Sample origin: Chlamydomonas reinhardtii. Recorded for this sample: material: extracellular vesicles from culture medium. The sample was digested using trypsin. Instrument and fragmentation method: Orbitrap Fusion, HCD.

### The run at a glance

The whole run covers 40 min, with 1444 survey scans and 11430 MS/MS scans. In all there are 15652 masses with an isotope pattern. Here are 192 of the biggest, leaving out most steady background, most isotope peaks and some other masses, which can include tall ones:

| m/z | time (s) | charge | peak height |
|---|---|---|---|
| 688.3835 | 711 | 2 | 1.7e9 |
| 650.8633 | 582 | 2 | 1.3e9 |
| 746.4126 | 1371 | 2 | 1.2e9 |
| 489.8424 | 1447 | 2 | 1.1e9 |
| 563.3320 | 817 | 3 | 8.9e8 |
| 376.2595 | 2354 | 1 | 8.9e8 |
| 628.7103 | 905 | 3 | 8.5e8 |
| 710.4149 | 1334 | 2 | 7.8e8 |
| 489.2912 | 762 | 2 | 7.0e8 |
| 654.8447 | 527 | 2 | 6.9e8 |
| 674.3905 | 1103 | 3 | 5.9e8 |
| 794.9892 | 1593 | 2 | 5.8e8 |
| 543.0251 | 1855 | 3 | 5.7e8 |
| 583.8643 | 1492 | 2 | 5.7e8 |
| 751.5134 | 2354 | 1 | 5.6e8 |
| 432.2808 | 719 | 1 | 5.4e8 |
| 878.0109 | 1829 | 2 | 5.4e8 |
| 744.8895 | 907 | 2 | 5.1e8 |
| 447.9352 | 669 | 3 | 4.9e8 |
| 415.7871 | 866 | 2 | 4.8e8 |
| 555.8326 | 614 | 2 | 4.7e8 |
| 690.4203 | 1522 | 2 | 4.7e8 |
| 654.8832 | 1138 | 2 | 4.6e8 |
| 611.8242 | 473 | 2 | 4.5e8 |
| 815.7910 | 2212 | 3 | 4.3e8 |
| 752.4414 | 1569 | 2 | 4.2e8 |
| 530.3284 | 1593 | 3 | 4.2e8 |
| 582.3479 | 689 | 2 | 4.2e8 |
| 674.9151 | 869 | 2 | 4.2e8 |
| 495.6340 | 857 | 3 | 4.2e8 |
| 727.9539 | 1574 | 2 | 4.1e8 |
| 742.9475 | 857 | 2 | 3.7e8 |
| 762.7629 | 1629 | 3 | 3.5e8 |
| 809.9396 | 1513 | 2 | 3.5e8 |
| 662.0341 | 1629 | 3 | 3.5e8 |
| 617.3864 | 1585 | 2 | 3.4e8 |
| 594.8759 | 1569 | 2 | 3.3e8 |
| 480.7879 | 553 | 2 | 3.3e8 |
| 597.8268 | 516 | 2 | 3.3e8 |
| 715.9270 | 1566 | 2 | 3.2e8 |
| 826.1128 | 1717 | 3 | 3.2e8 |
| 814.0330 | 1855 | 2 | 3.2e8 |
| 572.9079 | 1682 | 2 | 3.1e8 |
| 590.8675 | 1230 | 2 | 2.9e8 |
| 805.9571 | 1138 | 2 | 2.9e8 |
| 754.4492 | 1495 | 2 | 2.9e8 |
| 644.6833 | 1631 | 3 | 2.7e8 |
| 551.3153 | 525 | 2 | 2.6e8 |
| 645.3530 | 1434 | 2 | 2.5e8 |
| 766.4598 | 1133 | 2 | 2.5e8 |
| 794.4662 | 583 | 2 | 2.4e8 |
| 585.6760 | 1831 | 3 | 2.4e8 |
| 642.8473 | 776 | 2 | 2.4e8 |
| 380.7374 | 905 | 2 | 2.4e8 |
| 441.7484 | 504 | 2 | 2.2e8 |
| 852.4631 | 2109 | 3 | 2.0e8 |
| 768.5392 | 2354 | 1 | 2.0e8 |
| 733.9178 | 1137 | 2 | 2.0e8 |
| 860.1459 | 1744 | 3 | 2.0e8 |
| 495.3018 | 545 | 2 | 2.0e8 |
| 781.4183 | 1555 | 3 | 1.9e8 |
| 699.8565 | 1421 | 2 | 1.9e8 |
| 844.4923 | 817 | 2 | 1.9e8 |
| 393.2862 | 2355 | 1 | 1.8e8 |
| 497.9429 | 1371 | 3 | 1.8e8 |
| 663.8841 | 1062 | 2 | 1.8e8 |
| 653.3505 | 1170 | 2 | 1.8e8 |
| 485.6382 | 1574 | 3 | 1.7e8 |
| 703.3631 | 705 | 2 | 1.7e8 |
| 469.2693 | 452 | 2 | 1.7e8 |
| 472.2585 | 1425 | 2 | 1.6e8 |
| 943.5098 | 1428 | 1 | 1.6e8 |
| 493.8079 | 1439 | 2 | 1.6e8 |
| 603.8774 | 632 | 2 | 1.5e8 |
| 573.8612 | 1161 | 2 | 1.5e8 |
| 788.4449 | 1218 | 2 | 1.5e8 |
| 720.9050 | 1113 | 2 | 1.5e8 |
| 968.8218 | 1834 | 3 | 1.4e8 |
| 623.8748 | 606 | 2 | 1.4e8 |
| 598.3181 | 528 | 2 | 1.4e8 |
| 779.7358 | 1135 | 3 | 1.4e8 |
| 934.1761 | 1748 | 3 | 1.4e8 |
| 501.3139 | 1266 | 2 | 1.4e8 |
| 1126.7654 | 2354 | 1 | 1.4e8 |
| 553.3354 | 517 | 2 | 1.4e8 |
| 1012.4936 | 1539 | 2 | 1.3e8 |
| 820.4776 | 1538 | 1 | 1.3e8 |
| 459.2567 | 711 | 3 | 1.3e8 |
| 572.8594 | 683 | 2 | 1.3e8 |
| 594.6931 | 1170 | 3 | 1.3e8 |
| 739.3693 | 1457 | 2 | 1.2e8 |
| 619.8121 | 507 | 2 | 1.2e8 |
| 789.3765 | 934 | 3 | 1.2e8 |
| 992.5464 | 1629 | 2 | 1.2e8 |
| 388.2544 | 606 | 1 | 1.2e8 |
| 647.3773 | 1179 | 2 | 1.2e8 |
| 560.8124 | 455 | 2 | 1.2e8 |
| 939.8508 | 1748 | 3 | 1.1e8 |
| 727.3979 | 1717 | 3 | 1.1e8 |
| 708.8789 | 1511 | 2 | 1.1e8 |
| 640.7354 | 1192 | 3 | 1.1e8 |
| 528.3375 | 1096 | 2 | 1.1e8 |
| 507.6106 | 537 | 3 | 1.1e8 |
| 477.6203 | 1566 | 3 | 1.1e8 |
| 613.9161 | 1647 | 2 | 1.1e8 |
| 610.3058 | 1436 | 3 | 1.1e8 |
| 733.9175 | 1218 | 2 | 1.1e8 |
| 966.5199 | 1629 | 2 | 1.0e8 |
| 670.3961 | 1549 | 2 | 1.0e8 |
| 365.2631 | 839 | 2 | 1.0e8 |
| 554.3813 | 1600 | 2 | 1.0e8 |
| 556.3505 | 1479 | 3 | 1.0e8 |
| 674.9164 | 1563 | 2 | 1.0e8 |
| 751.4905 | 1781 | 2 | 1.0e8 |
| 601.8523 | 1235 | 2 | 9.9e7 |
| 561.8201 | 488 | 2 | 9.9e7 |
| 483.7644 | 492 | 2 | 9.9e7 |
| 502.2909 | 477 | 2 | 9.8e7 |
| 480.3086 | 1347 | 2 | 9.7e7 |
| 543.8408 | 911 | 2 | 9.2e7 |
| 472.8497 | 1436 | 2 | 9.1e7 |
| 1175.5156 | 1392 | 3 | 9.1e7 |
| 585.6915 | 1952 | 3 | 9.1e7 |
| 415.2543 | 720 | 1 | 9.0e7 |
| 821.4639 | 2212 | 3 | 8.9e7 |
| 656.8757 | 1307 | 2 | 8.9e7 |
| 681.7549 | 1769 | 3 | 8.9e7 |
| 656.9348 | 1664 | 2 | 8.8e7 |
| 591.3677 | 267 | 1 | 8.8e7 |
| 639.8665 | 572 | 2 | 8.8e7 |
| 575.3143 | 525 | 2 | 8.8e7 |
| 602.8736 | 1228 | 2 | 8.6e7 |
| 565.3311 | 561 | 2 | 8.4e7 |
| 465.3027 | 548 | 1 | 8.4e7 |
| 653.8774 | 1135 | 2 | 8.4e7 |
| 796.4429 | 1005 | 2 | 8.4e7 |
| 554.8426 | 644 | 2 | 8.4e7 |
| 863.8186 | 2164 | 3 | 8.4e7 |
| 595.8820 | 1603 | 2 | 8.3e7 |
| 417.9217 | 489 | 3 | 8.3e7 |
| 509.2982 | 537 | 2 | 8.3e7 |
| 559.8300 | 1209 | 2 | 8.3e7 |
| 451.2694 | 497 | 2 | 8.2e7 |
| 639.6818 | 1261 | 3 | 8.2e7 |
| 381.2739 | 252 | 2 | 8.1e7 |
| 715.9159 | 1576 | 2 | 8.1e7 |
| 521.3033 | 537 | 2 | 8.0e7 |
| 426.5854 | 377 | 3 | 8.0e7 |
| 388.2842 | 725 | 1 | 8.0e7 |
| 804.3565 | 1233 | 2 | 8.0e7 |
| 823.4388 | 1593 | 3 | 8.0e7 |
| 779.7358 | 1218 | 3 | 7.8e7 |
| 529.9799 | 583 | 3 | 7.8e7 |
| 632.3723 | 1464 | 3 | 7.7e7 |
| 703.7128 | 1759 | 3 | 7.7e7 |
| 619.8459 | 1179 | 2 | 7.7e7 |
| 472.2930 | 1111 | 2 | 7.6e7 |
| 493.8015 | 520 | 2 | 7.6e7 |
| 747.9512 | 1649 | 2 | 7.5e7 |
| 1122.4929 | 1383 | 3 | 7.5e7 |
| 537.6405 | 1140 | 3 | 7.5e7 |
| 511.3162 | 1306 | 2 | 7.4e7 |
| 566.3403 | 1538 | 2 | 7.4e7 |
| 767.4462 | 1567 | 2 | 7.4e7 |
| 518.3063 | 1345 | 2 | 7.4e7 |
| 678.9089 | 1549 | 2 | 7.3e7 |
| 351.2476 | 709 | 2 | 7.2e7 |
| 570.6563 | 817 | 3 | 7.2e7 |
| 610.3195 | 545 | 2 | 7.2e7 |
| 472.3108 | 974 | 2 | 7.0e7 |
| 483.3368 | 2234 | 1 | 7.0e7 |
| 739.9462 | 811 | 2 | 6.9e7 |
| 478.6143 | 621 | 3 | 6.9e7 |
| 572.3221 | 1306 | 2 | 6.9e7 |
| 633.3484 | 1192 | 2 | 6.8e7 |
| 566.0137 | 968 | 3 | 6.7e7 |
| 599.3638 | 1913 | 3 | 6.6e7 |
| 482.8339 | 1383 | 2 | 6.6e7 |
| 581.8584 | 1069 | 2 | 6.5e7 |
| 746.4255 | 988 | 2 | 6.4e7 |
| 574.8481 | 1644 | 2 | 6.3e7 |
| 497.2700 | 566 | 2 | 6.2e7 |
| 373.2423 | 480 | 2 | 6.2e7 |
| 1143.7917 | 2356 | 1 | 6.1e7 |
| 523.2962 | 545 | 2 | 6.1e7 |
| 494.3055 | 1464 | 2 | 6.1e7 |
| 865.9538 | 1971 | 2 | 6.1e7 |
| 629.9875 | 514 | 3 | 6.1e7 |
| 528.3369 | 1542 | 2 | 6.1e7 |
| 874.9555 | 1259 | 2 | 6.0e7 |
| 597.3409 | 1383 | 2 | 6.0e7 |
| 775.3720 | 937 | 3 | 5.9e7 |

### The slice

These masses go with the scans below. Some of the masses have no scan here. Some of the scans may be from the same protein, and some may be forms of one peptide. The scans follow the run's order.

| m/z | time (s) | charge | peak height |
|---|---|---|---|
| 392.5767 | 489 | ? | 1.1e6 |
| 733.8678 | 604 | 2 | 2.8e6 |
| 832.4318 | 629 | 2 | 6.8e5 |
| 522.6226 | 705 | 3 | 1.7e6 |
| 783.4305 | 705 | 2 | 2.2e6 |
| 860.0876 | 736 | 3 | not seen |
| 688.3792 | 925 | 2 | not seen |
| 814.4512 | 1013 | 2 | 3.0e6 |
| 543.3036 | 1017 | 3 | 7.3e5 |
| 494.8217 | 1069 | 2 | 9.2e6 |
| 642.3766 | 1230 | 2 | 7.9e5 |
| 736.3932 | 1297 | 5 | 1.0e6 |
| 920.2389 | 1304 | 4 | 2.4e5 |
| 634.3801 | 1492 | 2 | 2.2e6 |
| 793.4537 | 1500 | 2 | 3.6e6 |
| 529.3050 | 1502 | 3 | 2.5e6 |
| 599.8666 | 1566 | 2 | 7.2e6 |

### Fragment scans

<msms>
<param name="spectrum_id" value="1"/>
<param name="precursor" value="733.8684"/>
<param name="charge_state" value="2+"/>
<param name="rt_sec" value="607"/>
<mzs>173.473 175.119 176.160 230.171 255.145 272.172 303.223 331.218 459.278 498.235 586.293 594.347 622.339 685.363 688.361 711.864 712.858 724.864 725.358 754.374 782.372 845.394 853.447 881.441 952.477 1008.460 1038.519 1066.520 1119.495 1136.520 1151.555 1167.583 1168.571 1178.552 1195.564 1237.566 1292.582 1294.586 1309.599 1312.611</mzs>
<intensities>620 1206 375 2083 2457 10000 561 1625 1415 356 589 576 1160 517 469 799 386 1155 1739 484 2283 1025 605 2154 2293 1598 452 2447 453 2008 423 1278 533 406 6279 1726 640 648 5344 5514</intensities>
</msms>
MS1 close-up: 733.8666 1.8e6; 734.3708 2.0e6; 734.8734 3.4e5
Identified fragments:
m/z 175.12: y1 +R
m/z 272.17: y2 +P
m/z 586.29: y5 +ANE
m/z 685.36: y6 +V
m/z 845.39: y7 +C[+57.0215]
m/z 1008.46: y8 +Y
m/z 1136.52: y9 +Q
m/z 331.22: b1 +[+229.1629]-T
m/z 459.28: b2 +Q
m/z 622.34: b3 +Y
m/z 782.37: b4 +C[+57.0215]
m/z 881.44: b5 +V
m/z 952.48: b6 +A
m/z 1066.52: b7 +N
m/z 1195.56: b8 +E
m/z 255.15: y2-NH3
m/z 498.24: y4-NH3
m/z 1119.50: y9-NH3
m/z 303.22: a1
m/z 594.35: a3
m/z 754.37: a4
m/z 853.45: a5
m/z 1038.52: a7
m/z 724.86: parent-H2O²⁺
m/z 725.36: parent-NH3²⁺
m/z 230.17: intact tag
Interpretation: [+229.1629]-TQYC[+57.0215]VANEPR [0.99]
From: Protein kinase domain-containing protein (CHLRE_02g117050v5, A0A2K3E3D1)

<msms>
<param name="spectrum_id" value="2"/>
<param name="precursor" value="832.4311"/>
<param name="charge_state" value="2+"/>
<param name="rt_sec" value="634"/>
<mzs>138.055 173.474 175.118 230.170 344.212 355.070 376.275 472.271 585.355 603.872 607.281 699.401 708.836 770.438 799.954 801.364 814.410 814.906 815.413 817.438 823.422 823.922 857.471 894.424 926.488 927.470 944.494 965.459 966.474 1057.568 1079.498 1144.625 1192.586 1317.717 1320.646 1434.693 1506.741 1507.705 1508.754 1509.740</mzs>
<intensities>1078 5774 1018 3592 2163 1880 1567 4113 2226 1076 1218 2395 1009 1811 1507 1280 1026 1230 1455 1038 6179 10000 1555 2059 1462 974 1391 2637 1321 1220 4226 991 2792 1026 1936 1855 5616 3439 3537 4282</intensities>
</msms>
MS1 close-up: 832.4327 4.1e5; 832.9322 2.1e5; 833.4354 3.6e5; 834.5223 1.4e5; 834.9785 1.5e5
Identified fragments:
m/z 175.12: y1 +R
m/z 607.28: y6
m/z 894.42: y9 +SSI
m/z 965.46: y10 +A
m/z 1079.50: y11 +N
m/z 1192.59: y12 +L
m/z 1320.65: y13 +Q
m/z 344.21: b1 +[+229.1629]-N
m/z 472.27: b2 +Q
m/z 585.36: b3 +L
m/z 699.40: b4 +N
m/z 770.44: b5 +A
m/z 857.47: b6 +S
m/z 944.49: b7 +S
m/z 1057.57: b8 +I
m/z 1144.63: b9 +S
m/z 926.49: b7-H2O
m/z 927.47: b7-NH3
m/z 823.42: parent-H2O²⁺
m/z 823.92: parent-NH3²⁺
m/z 230.17: intact tag
Interpretation: [+229.1629]-NQLNASSISGSNSR [0.99]
From: Protein kinase domain-containing protein (CHLRE_02g117050v5, A0A2K3E3D1)

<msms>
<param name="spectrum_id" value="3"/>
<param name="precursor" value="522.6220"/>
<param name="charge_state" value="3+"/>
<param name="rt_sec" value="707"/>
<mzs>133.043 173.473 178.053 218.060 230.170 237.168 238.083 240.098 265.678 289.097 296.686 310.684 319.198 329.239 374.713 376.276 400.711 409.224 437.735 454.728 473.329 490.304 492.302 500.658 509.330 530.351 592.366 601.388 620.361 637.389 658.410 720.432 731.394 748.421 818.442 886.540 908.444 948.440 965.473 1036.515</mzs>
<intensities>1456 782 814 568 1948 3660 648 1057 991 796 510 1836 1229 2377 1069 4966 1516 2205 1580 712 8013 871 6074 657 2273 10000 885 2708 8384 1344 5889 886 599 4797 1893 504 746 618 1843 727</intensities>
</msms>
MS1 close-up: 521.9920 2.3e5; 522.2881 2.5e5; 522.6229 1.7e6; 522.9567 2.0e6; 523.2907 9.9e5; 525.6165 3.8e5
Identified fragments:
m/z 376.28: y1 +K[+229.1629]
m/z 473.33: y2 +P
m/z 237.17: y2²⁺
m/z 530.35: y3 +G
m/z 265.68: y3²⁺
m/z 601.39: y4 +A
m/z 658.41: y5 +G
m/z 818.44: y6 +C[+57.0215]
m/z 329.24: b1 +[+229.1629]-V
m/z 492.30: b2 +Y
m/z 620.36: b3 +Q
m/z 748.42: b4 +Q
m/z 908.44: b5 +C[+57.0215]
m/z 965.47: b6 +G
m/z 1036.52: b7 +A
m/z 731.39: b4-NH3
m/z 948.44: b6-NH3
m/z 592.37: a3
m/z 218.06: int. C[+57.0215]G
m/z 289.10: int. QC[+57.0215]
m/z 133.04: imm. C(cam)
m/z 230.17: intact tag
Interpretation: [+229.1629]-VYQQC[+57.0215]GAGPK[+229.1629] [0.99]
From: Clathrin heavy chain (CHLRE_02g101400v5, A0A2K3E2B8)

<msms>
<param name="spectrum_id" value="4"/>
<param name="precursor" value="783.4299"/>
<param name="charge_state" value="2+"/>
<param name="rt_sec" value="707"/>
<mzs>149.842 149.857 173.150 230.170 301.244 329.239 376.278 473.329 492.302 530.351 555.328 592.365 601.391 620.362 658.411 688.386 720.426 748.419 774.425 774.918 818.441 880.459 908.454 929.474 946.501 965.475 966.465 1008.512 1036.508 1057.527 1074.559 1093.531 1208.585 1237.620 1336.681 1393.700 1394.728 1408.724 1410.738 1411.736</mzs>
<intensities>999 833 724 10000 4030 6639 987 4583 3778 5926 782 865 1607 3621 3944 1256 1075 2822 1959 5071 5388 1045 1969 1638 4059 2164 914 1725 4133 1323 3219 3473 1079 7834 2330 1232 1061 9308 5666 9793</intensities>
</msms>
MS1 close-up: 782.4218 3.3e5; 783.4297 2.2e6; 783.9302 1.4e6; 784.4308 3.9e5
Same neutral mass as scan 3, at another charge and at about the same time. Shared peaks include scan 3's b6, b7, y1, y2, y3, y4, y5 and y6.
Identified fragments:
m/z 376.28: y1 +K[+229.1629]
m/z 473.33: y2 +P
m/z 530.35: y3 +G
m/z 601.39: y4 +A
m/z 658.41: y5 +G
m/z 818.44: y6 +C[+57.0215]
m/z 946.50: y7 +Q
m/z 1074.56: y8 +Q
m/z 1237.62: y9 +Y
m/z 329.24: b1 +[+229.1629]-V
m/z 492.30: b2 +Y
m/z 620.36: b3 +Q
m/z 748.42: b4 +Q
m/z 908.45: b5 +C[+57.0215]
m/z 965.48: b6 +G
m/z 1036.51: b7 +A
m/z 1093.53: b8 +G
m/z 929.47: y7-NH3
m/z 1057.53: y8-NH3
m/z 301.24: a1
m/z 592.37: a3
m/z 720.43: a4
m/z 880.46: a5
m/z 1008.51: a7
m/z 774.43: parent-H2O²⁺
m/z 774.92: parent-NH3²⁺
m/z 230.17: intact tag
Interpretation: [+229.1629]-VYQQC[+57.0215]GAGPK[+229.1629] [0.99]
From: Clathrin heavy chain (CHLRE_02g101400v5, A0A2K3E2B8)

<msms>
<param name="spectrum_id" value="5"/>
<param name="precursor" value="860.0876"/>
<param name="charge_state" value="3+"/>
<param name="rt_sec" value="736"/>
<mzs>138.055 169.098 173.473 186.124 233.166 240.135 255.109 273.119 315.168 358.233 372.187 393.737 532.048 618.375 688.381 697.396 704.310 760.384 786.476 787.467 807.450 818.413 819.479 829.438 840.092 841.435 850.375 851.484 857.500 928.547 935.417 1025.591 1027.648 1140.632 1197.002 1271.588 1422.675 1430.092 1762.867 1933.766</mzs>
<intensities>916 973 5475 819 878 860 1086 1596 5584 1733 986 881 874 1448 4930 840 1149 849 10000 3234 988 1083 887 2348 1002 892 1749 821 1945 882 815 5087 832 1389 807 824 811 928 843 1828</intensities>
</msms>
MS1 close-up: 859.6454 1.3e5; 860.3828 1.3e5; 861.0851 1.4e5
Identified fragments: no ion series assigned
Interpretation: unidentified

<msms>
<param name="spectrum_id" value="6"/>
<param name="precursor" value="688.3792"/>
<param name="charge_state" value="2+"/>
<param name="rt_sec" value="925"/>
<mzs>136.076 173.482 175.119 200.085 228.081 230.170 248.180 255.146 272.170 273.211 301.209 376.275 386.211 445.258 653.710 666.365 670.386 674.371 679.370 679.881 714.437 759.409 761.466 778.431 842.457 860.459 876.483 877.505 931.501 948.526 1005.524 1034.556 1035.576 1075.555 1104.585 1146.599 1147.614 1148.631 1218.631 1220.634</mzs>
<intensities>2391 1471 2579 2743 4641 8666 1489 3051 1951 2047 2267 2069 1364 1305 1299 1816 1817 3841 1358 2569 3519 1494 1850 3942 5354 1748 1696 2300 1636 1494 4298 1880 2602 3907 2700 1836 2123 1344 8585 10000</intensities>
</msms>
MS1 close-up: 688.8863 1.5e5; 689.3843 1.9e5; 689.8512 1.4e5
Identified fragments:
m/z 175.12: y1 +R
m/z 272.17: y2 +P
m/z 759.41: y7
m/z 860.46: y8 +T
m/z 931.50: y9 +A
m/z 1075.56: y11 +GS
m/z 301.21: b1 +[+229.1629]-A
m/z 445.26: b3 +GS
m/z 674.37: b6 +ATG
m/z 842.46: b8 +PA
m/z 1005.52: b9 +Y
m/z 1104.59: b10 +V
m/z 255.15: y2-NH3
m/z 273.21: a1
m/z 679.37: parent-H2O²⁺
m/z 136.08: imm. Y
m/z 230.17: intact tag
Interpretation: [+229.1629]-AGSATGPAYVPR [0.90]

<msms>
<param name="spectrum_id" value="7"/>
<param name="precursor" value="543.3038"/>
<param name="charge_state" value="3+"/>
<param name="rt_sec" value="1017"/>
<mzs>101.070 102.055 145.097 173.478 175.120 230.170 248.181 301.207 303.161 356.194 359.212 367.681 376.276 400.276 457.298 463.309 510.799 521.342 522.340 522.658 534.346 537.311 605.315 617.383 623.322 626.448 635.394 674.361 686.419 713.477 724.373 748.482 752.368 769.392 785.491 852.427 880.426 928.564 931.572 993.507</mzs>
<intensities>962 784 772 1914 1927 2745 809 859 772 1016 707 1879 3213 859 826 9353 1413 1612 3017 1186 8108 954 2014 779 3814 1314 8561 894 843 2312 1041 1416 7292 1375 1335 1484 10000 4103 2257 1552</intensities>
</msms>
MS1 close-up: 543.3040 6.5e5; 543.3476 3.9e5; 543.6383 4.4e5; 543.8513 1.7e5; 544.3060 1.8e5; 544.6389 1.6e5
Identified fragments:
m/z 376.28: y1 +K[+229.1629]
m/z 463.31: y2 +S
m/z 534.35: y3 +A
m/z 635.39: y4 +T
m/z 748.48: y5 +L
m/z 359.21: b1 +[+229.1629]-E
m/z 623.32: b3 +YT
m/z 752.37: b4 +E
m/z 880.43: b5 +Q
m/z 993.51: b6 +L
m/z 617.38: y4-H2O
m/z 605.32: b3-H2O
m/z 724.37: a4
m/z 852.43: a5
m/z 101.07: imm. Q
m/z 102.06: imm. E
m/z 230.17: intact tag
Interpretation: [+229.1629]-EYTEQLTASK[+229.1629] [0.99]
From: Clathrin heavy chain (CHLRE_02g101400v5, A0A2K3E2B8)

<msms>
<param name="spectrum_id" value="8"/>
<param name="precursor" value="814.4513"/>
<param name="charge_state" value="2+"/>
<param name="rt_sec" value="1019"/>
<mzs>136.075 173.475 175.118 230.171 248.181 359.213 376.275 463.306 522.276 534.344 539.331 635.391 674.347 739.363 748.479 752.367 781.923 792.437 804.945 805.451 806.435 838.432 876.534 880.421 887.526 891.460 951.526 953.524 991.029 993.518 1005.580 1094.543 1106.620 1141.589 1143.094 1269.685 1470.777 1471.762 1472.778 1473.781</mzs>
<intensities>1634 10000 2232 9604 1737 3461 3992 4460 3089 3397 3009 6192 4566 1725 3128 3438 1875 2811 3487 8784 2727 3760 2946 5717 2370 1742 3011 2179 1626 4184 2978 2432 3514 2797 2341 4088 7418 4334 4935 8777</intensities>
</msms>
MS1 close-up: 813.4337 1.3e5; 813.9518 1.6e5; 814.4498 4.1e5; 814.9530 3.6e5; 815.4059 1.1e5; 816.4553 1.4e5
Same neutral mass as scan 7, in a different charge state and at about the same time. Shared peaks include that scan's b4, b5, b6, y1, y2, y3, y4 and y5.
Identified fragments:
m/z 376.28: y1 +K[+229.1629]
m/z 463.31: y2 +S
m/z 534.34: y3 +A
m/z 635.39: y4 +T
m/z 748.48: y5 +L
m/z 876.53: y6 +Q
m/z 1005.58: y7 +E
m/z 1106.62: y8 +T
m/z 1269.69: y9 +Y
m/z 359.21: b1 +[+229.1629]-E
m/z 522.28: b2 +Y
m/z 752.37: b4 +TE
m/z 880.42: b5 +Q
m/z 993.52: b6 +L
m/z 1094.54: b7 +T
m/z 805.45: parent-H2O²⁺
m/z 136.08: imm. Y
m/z 230.17: intact tag
Interpretation: [+229.1629]-EYTEQLTASK[+229.1629] [0.99]
From: Clathrin heavy chain (CHLRE_02g101400v5, A0A2K3E2B8)

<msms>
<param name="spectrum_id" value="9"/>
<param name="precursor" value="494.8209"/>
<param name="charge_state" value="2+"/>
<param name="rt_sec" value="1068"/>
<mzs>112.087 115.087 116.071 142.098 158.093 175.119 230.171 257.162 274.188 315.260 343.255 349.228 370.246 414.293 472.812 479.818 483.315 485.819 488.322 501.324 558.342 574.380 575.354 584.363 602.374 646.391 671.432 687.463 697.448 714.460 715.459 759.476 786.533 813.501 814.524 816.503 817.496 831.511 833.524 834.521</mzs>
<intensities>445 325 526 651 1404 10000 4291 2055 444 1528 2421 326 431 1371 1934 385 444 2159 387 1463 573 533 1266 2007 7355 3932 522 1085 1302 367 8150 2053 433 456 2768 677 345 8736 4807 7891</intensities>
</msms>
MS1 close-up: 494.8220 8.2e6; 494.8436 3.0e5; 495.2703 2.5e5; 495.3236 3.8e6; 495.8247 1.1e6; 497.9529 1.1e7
Identified fragments:
m/z 175.12: y1 +R
m/z 274.19: y2 +V
m/z 488.32: y4 +TL
m/z 575.35: y5 +S
m/z 646.39: y6 +A
m/z 343.26: b1 +[+229.1629]-L
m/z 414.29: b2 +A
m/z 501.32: b3 +S
m/z 602.37: b4 +T
m/z 715.46: b5 +L
m/z 814.52: b6 +V
m/z 158.09: y1-NH3
m/z 257.16: y2-NH3
m/z 370.25: y3-NH3
m/z 483.32: b3-H2O
m/z 584.36: b4-H2O
m/z 697.45: b5-H2O
m/z 315.26: a1
m/z 574.38: a4
m/z 687.46: a5
m/z 786.53: a6
m/z 485.82: parent-H2O²⁺
m/z 112.09: imm. R-NH3
m/z 230.17: intact tag
Interpretation: [+229.1629]-LASTLVR [0.98]
From: Clathrin heavy chain (CHLRE_02g101400v5, A0A2K3E2B8)

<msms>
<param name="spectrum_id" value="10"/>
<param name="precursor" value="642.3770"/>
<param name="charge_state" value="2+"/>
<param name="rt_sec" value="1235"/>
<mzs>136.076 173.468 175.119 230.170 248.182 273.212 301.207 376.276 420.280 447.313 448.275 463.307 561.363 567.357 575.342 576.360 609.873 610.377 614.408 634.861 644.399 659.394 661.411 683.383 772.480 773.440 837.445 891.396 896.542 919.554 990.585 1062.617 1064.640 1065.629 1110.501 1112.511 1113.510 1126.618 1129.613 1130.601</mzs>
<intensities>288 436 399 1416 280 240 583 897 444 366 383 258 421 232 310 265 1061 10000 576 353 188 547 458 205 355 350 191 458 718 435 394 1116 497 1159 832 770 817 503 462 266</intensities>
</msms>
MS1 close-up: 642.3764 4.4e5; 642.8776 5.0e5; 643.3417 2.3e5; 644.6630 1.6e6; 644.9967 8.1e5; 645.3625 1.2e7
Identified fragments:
m/z 376.28: y1 +K[+229.1629]
m/z 447.31: y2 +A
m/z 576.36: y3 +E
m/z 301.21: b1 +[+229.1629]-A
m/z 448.28: b2 +F
m/z 561.36: b3 +L
m/z 837.45: b5 +M[+15.9949]E
m/z 659.39: y4-CH4SO
m/z 772.48: y5-CH4SO
m/z 644.40: b4-CH4SO
m/z 773.44: b5-CH4SO
m/z 273.21: a1
m/z 420.28: a2
m/z 610.38: parent-CH4SO²⁺
m/z 230.17: intact tag
Interpretation: [+229.1629]-AFLM[+15.9949]EAK[+229.1629] [0.90]
From: Clathrin heavy chain (CHLRE_02g101400v5, A0A2K3E2B8)

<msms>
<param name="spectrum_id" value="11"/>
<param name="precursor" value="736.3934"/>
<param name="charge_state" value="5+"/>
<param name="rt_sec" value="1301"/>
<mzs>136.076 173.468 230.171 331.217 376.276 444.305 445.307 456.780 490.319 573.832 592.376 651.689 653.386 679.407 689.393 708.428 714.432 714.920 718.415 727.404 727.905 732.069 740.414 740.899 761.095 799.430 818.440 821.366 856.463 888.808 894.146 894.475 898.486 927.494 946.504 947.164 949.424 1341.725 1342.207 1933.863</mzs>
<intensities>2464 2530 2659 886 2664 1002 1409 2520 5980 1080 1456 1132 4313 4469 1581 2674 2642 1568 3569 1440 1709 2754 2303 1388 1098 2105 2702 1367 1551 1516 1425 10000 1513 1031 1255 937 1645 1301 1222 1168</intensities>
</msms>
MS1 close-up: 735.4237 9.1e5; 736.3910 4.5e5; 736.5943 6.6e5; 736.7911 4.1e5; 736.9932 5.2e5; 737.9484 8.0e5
Identified fragments:
m/z 376.28: y1 +K[+229.1629]
m/z 490.32: y2 +N
m/z 653.39: y3 +Y
m/z 740.41: y4 +S
m/z 898.49: y6 +GT
m/z 740.90: b9²⁺
m/z 651.69: b11³⁺ +DK[+229.1629]
m/z 689.39: b12³⁺ +L
m/z 732.07: b13³⁺ +Q
m/z 761.10: b14³⁺ +S
m/z 799.43: b15³⁺ +D
m/z 818.44: b16³⁺ +G
m/z 894.48: b18³⁺ +LD
m/z 927.49: b19³⁺ +V
m/z 946.50: b20³⁺ +G
m/z 136.08: imm. Y
m/z 230.17: intact tag
Interpretation: [+229.1629]-AK[+229.1629]ENATYEDDK[+229.1629]LQSDGLDVGTSYNK[+229.1629] [0.99]
From: Uncharacterized protein (CHLRE_10g456600v5, A0A2K3DBL0)

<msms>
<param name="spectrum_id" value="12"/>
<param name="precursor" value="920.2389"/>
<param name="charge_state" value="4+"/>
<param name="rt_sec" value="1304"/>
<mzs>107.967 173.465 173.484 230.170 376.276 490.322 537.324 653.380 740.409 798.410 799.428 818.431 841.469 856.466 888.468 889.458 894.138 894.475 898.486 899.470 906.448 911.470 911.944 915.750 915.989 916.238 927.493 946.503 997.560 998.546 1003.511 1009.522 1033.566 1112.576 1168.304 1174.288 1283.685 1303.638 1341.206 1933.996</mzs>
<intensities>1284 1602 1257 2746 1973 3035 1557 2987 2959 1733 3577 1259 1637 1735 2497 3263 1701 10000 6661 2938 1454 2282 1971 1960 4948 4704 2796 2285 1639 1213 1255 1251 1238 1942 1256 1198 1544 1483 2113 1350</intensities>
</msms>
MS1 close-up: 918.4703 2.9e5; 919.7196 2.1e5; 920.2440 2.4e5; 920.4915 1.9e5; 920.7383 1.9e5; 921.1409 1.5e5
The same neutral mass as scan 11, at another charge and at about the same time. The peaks in common include scan 11's b18³⁺, b19³⁺, b20³⁺, y1, y2, y3, y4 and y6.
Identified fragments:
m/z 376.28: y1 +K[+229.1629]
m/z 490.32: y2 +N
m/z 653.38: y3 +Y
m/z 740.41: y4 +S
m/z 841.47: y5 +T
m/z 898.49: y6 +G
m/z 997.56: y7 +V
m/z 1112.58: y8 +D
m/z 537.32: b6²⁺
m/z 798.41: b10²⁺
m/z 1033.57: b12²⁺ +K[+229.1629]L
m/z 799.43: b15³⁺ +QSD
m/z 818.43: b16³⁺ +G
m/z 1283.69: b17²⁺ +L
m/z 1341.21: b18²⁺ +D
m/z 894.48: b18³⁺
m/z 927.49: b19³⁺ +V
m/z 946.50: b20³⁺ +G
m/z 915.75: parent-H2O⁴⁺
m/z 915.99: parent-NH3⁴⁺
m/z 230.17: intact tag
m/z 916.24: parent-NH3⁴⁺ 13C
Interpretation: [+229.1629]-AK[+229.1629]ENATYEDDK[+229.1629]LQSDGLDVGTSYNK[+229.1629] [0.99]
From: Uncharacterized protein (CHLRE_10g456600v5, A0A2K3DBL0)

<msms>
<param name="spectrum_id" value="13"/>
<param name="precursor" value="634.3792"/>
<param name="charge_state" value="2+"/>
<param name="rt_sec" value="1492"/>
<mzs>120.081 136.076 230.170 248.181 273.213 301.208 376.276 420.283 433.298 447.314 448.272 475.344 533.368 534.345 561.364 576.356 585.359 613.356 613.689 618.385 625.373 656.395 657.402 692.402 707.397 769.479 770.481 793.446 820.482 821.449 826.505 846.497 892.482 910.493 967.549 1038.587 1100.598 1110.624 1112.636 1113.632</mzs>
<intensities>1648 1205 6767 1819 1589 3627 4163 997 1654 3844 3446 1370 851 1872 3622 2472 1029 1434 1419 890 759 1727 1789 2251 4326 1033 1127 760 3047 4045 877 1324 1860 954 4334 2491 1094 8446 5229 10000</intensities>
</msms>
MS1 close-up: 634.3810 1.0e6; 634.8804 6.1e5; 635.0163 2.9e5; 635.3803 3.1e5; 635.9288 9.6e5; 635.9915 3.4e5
Relative to scan 10, the neutral mass is about 16.00 Da lighter. Shared peaks include scan 10's b1, b2, b3, y1, y2 and y3. Shifted by that mass: scan 10's b5 to 821.45.
Identified fragments:
m/z 376.28: y1 +K[+229.1629]
m/z 447.31: y2 +A
m/z 576.36: y3 +E
m/z 707.40: y4 +M
m/z 820.48: y5 +L
m/z 967.55: y6 +F
m/z 301.21: b1 +[+229.1629]-A
m/z 448.27: b2 +F
m/z 561.36: b3 +L
m/z 692.40: b4 +M
m/z 821.45: b5 +E
m/z 892.48: b6 +A
m/z 273.21: a1
m/z 420.28: a2
m/z 533.37: a3
m/z 793.45: a5
m/z 625.37: parent-H2O²⁺
m/z 120.08: imm. F
m/z 230.17: intact tag
Interpretation: [+229.1629]-AFLMEAK[+229.1629] [0.99]
From: Clathrin heavy chain (CHLRE_02g101400v5, A0A2K3E2B8)

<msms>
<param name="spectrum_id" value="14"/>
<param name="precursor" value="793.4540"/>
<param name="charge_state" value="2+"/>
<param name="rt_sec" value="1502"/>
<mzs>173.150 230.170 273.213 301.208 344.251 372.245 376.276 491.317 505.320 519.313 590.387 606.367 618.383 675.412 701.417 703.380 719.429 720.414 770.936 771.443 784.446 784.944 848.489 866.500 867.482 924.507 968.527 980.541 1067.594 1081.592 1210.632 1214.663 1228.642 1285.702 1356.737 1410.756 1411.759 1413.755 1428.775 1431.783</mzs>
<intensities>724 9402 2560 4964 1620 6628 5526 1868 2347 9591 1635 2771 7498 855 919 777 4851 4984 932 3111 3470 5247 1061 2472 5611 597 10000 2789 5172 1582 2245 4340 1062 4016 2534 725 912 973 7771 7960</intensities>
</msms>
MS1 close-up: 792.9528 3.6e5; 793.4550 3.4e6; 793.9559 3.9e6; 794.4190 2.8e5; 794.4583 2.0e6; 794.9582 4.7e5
Identified fragments:
m/z 376.28: y1 +K[+229.1629]
m/z 505.32: y2 +E
m/z 606.37: y3 +T
m/z 720.41: y4 +N
m/z 867.48: y5 +F
m/z 968.53: y6 +T
m/z 1067.59: y7 +V
m/z 1214.66: y8 +F
m/z 1285.70: y9 +A
m/z 301.21: b1 +[+229.1629]-A
m/z 372.25: b2 +A
m/z 519.31: b3 +F
m/z 618.38: b4 +V
m/z 719.43: b5 +T
m/z 866.50: b6 +F
m/z 980.54: b7 +N
m/z 1081.59: b8 +T
m/z 1210.63: b9 +E
m/z 703.38: y4-NH3
m/z 701.42: b5-H2O
m/z 848.49: b6-H2O
m/z 273.21: a1
m/z 344.25: a2
m/z 491.32: a3
m/z 590.39: a4
m/z 784.45: parent-H2O²⁺
m/z 784.94: parent-NH3²⁺
m/z 230.17: intact tag
Interpretation: [+229.1629]-AAFVTFNTEK[+229.1629] [0.99]
From: Uncharacterized protein (CHLRE_10g456600v5, A0A2K3DBL0)

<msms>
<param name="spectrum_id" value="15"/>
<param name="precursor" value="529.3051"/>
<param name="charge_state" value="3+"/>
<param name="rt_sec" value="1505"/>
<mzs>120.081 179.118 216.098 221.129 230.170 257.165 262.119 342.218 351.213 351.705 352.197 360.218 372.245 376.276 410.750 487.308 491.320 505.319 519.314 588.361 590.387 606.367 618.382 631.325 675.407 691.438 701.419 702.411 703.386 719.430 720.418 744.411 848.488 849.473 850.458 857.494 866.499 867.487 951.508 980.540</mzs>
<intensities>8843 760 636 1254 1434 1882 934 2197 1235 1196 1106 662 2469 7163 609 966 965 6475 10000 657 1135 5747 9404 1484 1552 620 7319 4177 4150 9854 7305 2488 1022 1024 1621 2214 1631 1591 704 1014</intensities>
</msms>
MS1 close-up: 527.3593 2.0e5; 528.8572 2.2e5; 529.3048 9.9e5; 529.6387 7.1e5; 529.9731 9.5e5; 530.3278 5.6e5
Same neutral mass as scan 14, at another charge and at about the same time. Recurring here: scan 14's b4, b5, b6, b7, y1, y2, y3 and y5.
Identified fragments:
m/z 376.28: y1 +K[+229.1629]
m/z 505.32: y2 +E
m/z 606.37: y3 +T
m/z 867.49: y5 +FN
m/z 372.25: b2 +[+229.1629]-AA
m/z 519.31: b3 +F
m/z 618.38: b4 +V
m/z 719.43: b5 +T
m/z 866.50: b6 +F
m/z 980.54: b7 +N
m/z 487.31: y2-H2O
m/z 588.36: y3-H2O
m/z 703.39: y4-NH3
m/z 351.71: y4-H2O²⁺
m/z 352.20: y4-NH3²⁺
m/z 849.47: y5-H2O
m/z 850.46: y5-NH3
m/z 951.51: y6-NH3
m/z 701.42: b5-H2O
m/z 848.49: b6-H2O
m/z 491.32: a3
m/z 590.39: a4
m/z 691.44: a5
m/z 216.10: int. NT
m/z 262.12: int. FN
m/z 120.08: imm. F
m/z 230.17: intact tag
Interpretation: [+229.1629]-AAFVTFNTEK[+229.1629] [0.99]
From: Uncharacterized protein (CHLRE_10g456600v5, A0A2K3DBL0)

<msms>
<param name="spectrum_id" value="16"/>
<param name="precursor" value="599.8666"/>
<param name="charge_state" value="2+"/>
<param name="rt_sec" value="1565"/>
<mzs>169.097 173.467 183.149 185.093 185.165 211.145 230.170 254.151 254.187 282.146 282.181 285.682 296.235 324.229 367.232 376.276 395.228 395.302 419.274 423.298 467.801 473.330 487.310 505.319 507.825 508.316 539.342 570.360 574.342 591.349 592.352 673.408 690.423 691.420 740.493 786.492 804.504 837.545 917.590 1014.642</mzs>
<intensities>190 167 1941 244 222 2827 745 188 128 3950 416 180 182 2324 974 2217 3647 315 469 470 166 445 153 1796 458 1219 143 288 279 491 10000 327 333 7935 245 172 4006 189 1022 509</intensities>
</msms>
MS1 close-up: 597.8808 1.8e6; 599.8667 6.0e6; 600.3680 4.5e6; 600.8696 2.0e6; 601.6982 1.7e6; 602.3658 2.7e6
Identified fragments:
m/z 376.28: y1 +K[+229.1629]
m/z 505.32: y2 +E
m/z 592.35: y3 +S
m/z 691.42: y4 +V
m/z 804.50: y5 +L
m/z 917.59: y6 +L
m/z 1014.64: y7 +P
m/z 507.83: y7²⁺
m/z 185.09: b2 +[+42.0106]-AA
m/z 282.15: b3 +P
m/z 395.23: b4 +L
m/z 508.32: b5 +L
m/z 487.31: y2-H2O
m/z 574.34: y3-H2O
m/z 673.41: y4-H2O
m/z 786.49: y5-H2O
m/z 254.15: a3
m/z 367.23: a4
m/z 591.35: parent-NH3²⁺
m/z 169.10: int. AP
m/z 183.15: int. PL-CO
m/z 211.15: int. PL
m/z 282.18: int. APL
m/z 324.23: int. PLL
m/z 423.30: int. PLLV
m/z 230.17: intact tag
Interpretation: [+42.0106]-AAPLLVSEK[+229.1629] [0.99]
From: Clathrin heavy chain (CHLRE_02g101400v5, A0A2K3E2B8)

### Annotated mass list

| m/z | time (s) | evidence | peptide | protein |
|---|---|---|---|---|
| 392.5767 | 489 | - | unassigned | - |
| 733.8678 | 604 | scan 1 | [+229.1629]-TQYC[+57.0215]VANEPR | Protein kinase domain-containing protein (A0A2K3E3D1) |
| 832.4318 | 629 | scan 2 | [+229.1629]-NQLNASSISGSNSR | Protein kinase domain-containing protein (A0A2K3E3D1) |
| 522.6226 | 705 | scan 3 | [+229.1629]-VYQQC[+57.0215]GAGPK[+229.1629] | Clathrin heavy chain (A0A2K3E2B8) |
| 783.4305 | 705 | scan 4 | [+229.1629]-VYQQC[+57.0215]GAGPK[+229.1629] | Clathrin heavy chain (A0A2K3E2B8) |
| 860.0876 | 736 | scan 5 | unassigned | - |
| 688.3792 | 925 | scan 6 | [+229.1629]-AGSATGPAYVPR | - |
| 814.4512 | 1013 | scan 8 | [+229.1629]-EYTEQLTASK[+229.1629] | Clathrin heavy chain (A0A2K3E2B8) |
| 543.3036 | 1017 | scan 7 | [+229.1629]-EYTEQLTASK[+229.1629] | Clathrin heavy chain (A0A2K3E2B8) |
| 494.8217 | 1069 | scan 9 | [+229.1629]-LASTLVR | Clathrin heavy chain (A0A2K3E2B8) |
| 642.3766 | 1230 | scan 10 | [+229.1629]-AFLM[+15.9949]EAK[+229.1629] | Clathrin heavy chain (A0A2K3E2B8) |
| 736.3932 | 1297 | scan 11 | [+229.1629]-AK[+229.1629]ENATYEDDK[+229.1629]LQSDGLDVGTSYNK[+229.1629] | Uncharacterized protein (A0A2K3DBL0) |
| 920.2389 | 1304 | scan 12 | [+229.1629]-AK[+229.1629]ENATYEDDK[+229.1629]LQSDGLDVGTSYNK[+229.1629] | Uncharacterized protein (A0A2K3DBL0) |
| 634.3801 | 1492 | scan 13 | [+229.1629]-AFLMEAK[+229.1629] | Clathrin heavy chain (A0A2K3E2B8) |
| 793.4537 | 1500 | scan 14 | [+229.1629]-AAFVTFNTEK[+229.1629] | Uncharacterized protein (A0A2K3DBL0) |
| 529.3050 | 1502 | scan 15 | [+229.1629]-AAFVTFNTEK[+229.1629] | Uncharacterized protein (A0A2K3DBL0) |
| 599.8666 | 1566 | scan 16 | [+42.0106]-AAPLLVSEK[+229.1629] | Clathrin heavy chain (A0A2K3E2B8) |

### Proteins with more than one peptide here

- Scans 1 and 2: 2 peptides of Protein kinase domain-containing protein (CHLRE_02g117050v5, A0A2K3E3D1). These scans cover residues 623-632 and 937-950 of its 1539 residues.
- Scans 3, 4, 7, 8, 9, 10, 13 and 16: 5 peptides of Clathrin heavy chain (CHLRE_02g101400v5, A0A2K3E2B8). These scans cover residues 2-10, 489-498, 699-708, 772-778 and 1238-1244 of its 1711 residues.
- Scans 11, 12, 14 and 15: 2 peptides of Uncharacterized protein (CHLRE_10g456600v5, A0A2K3DBL0). These scans cover residues 28-52 and 346-355 of its 1380 residues.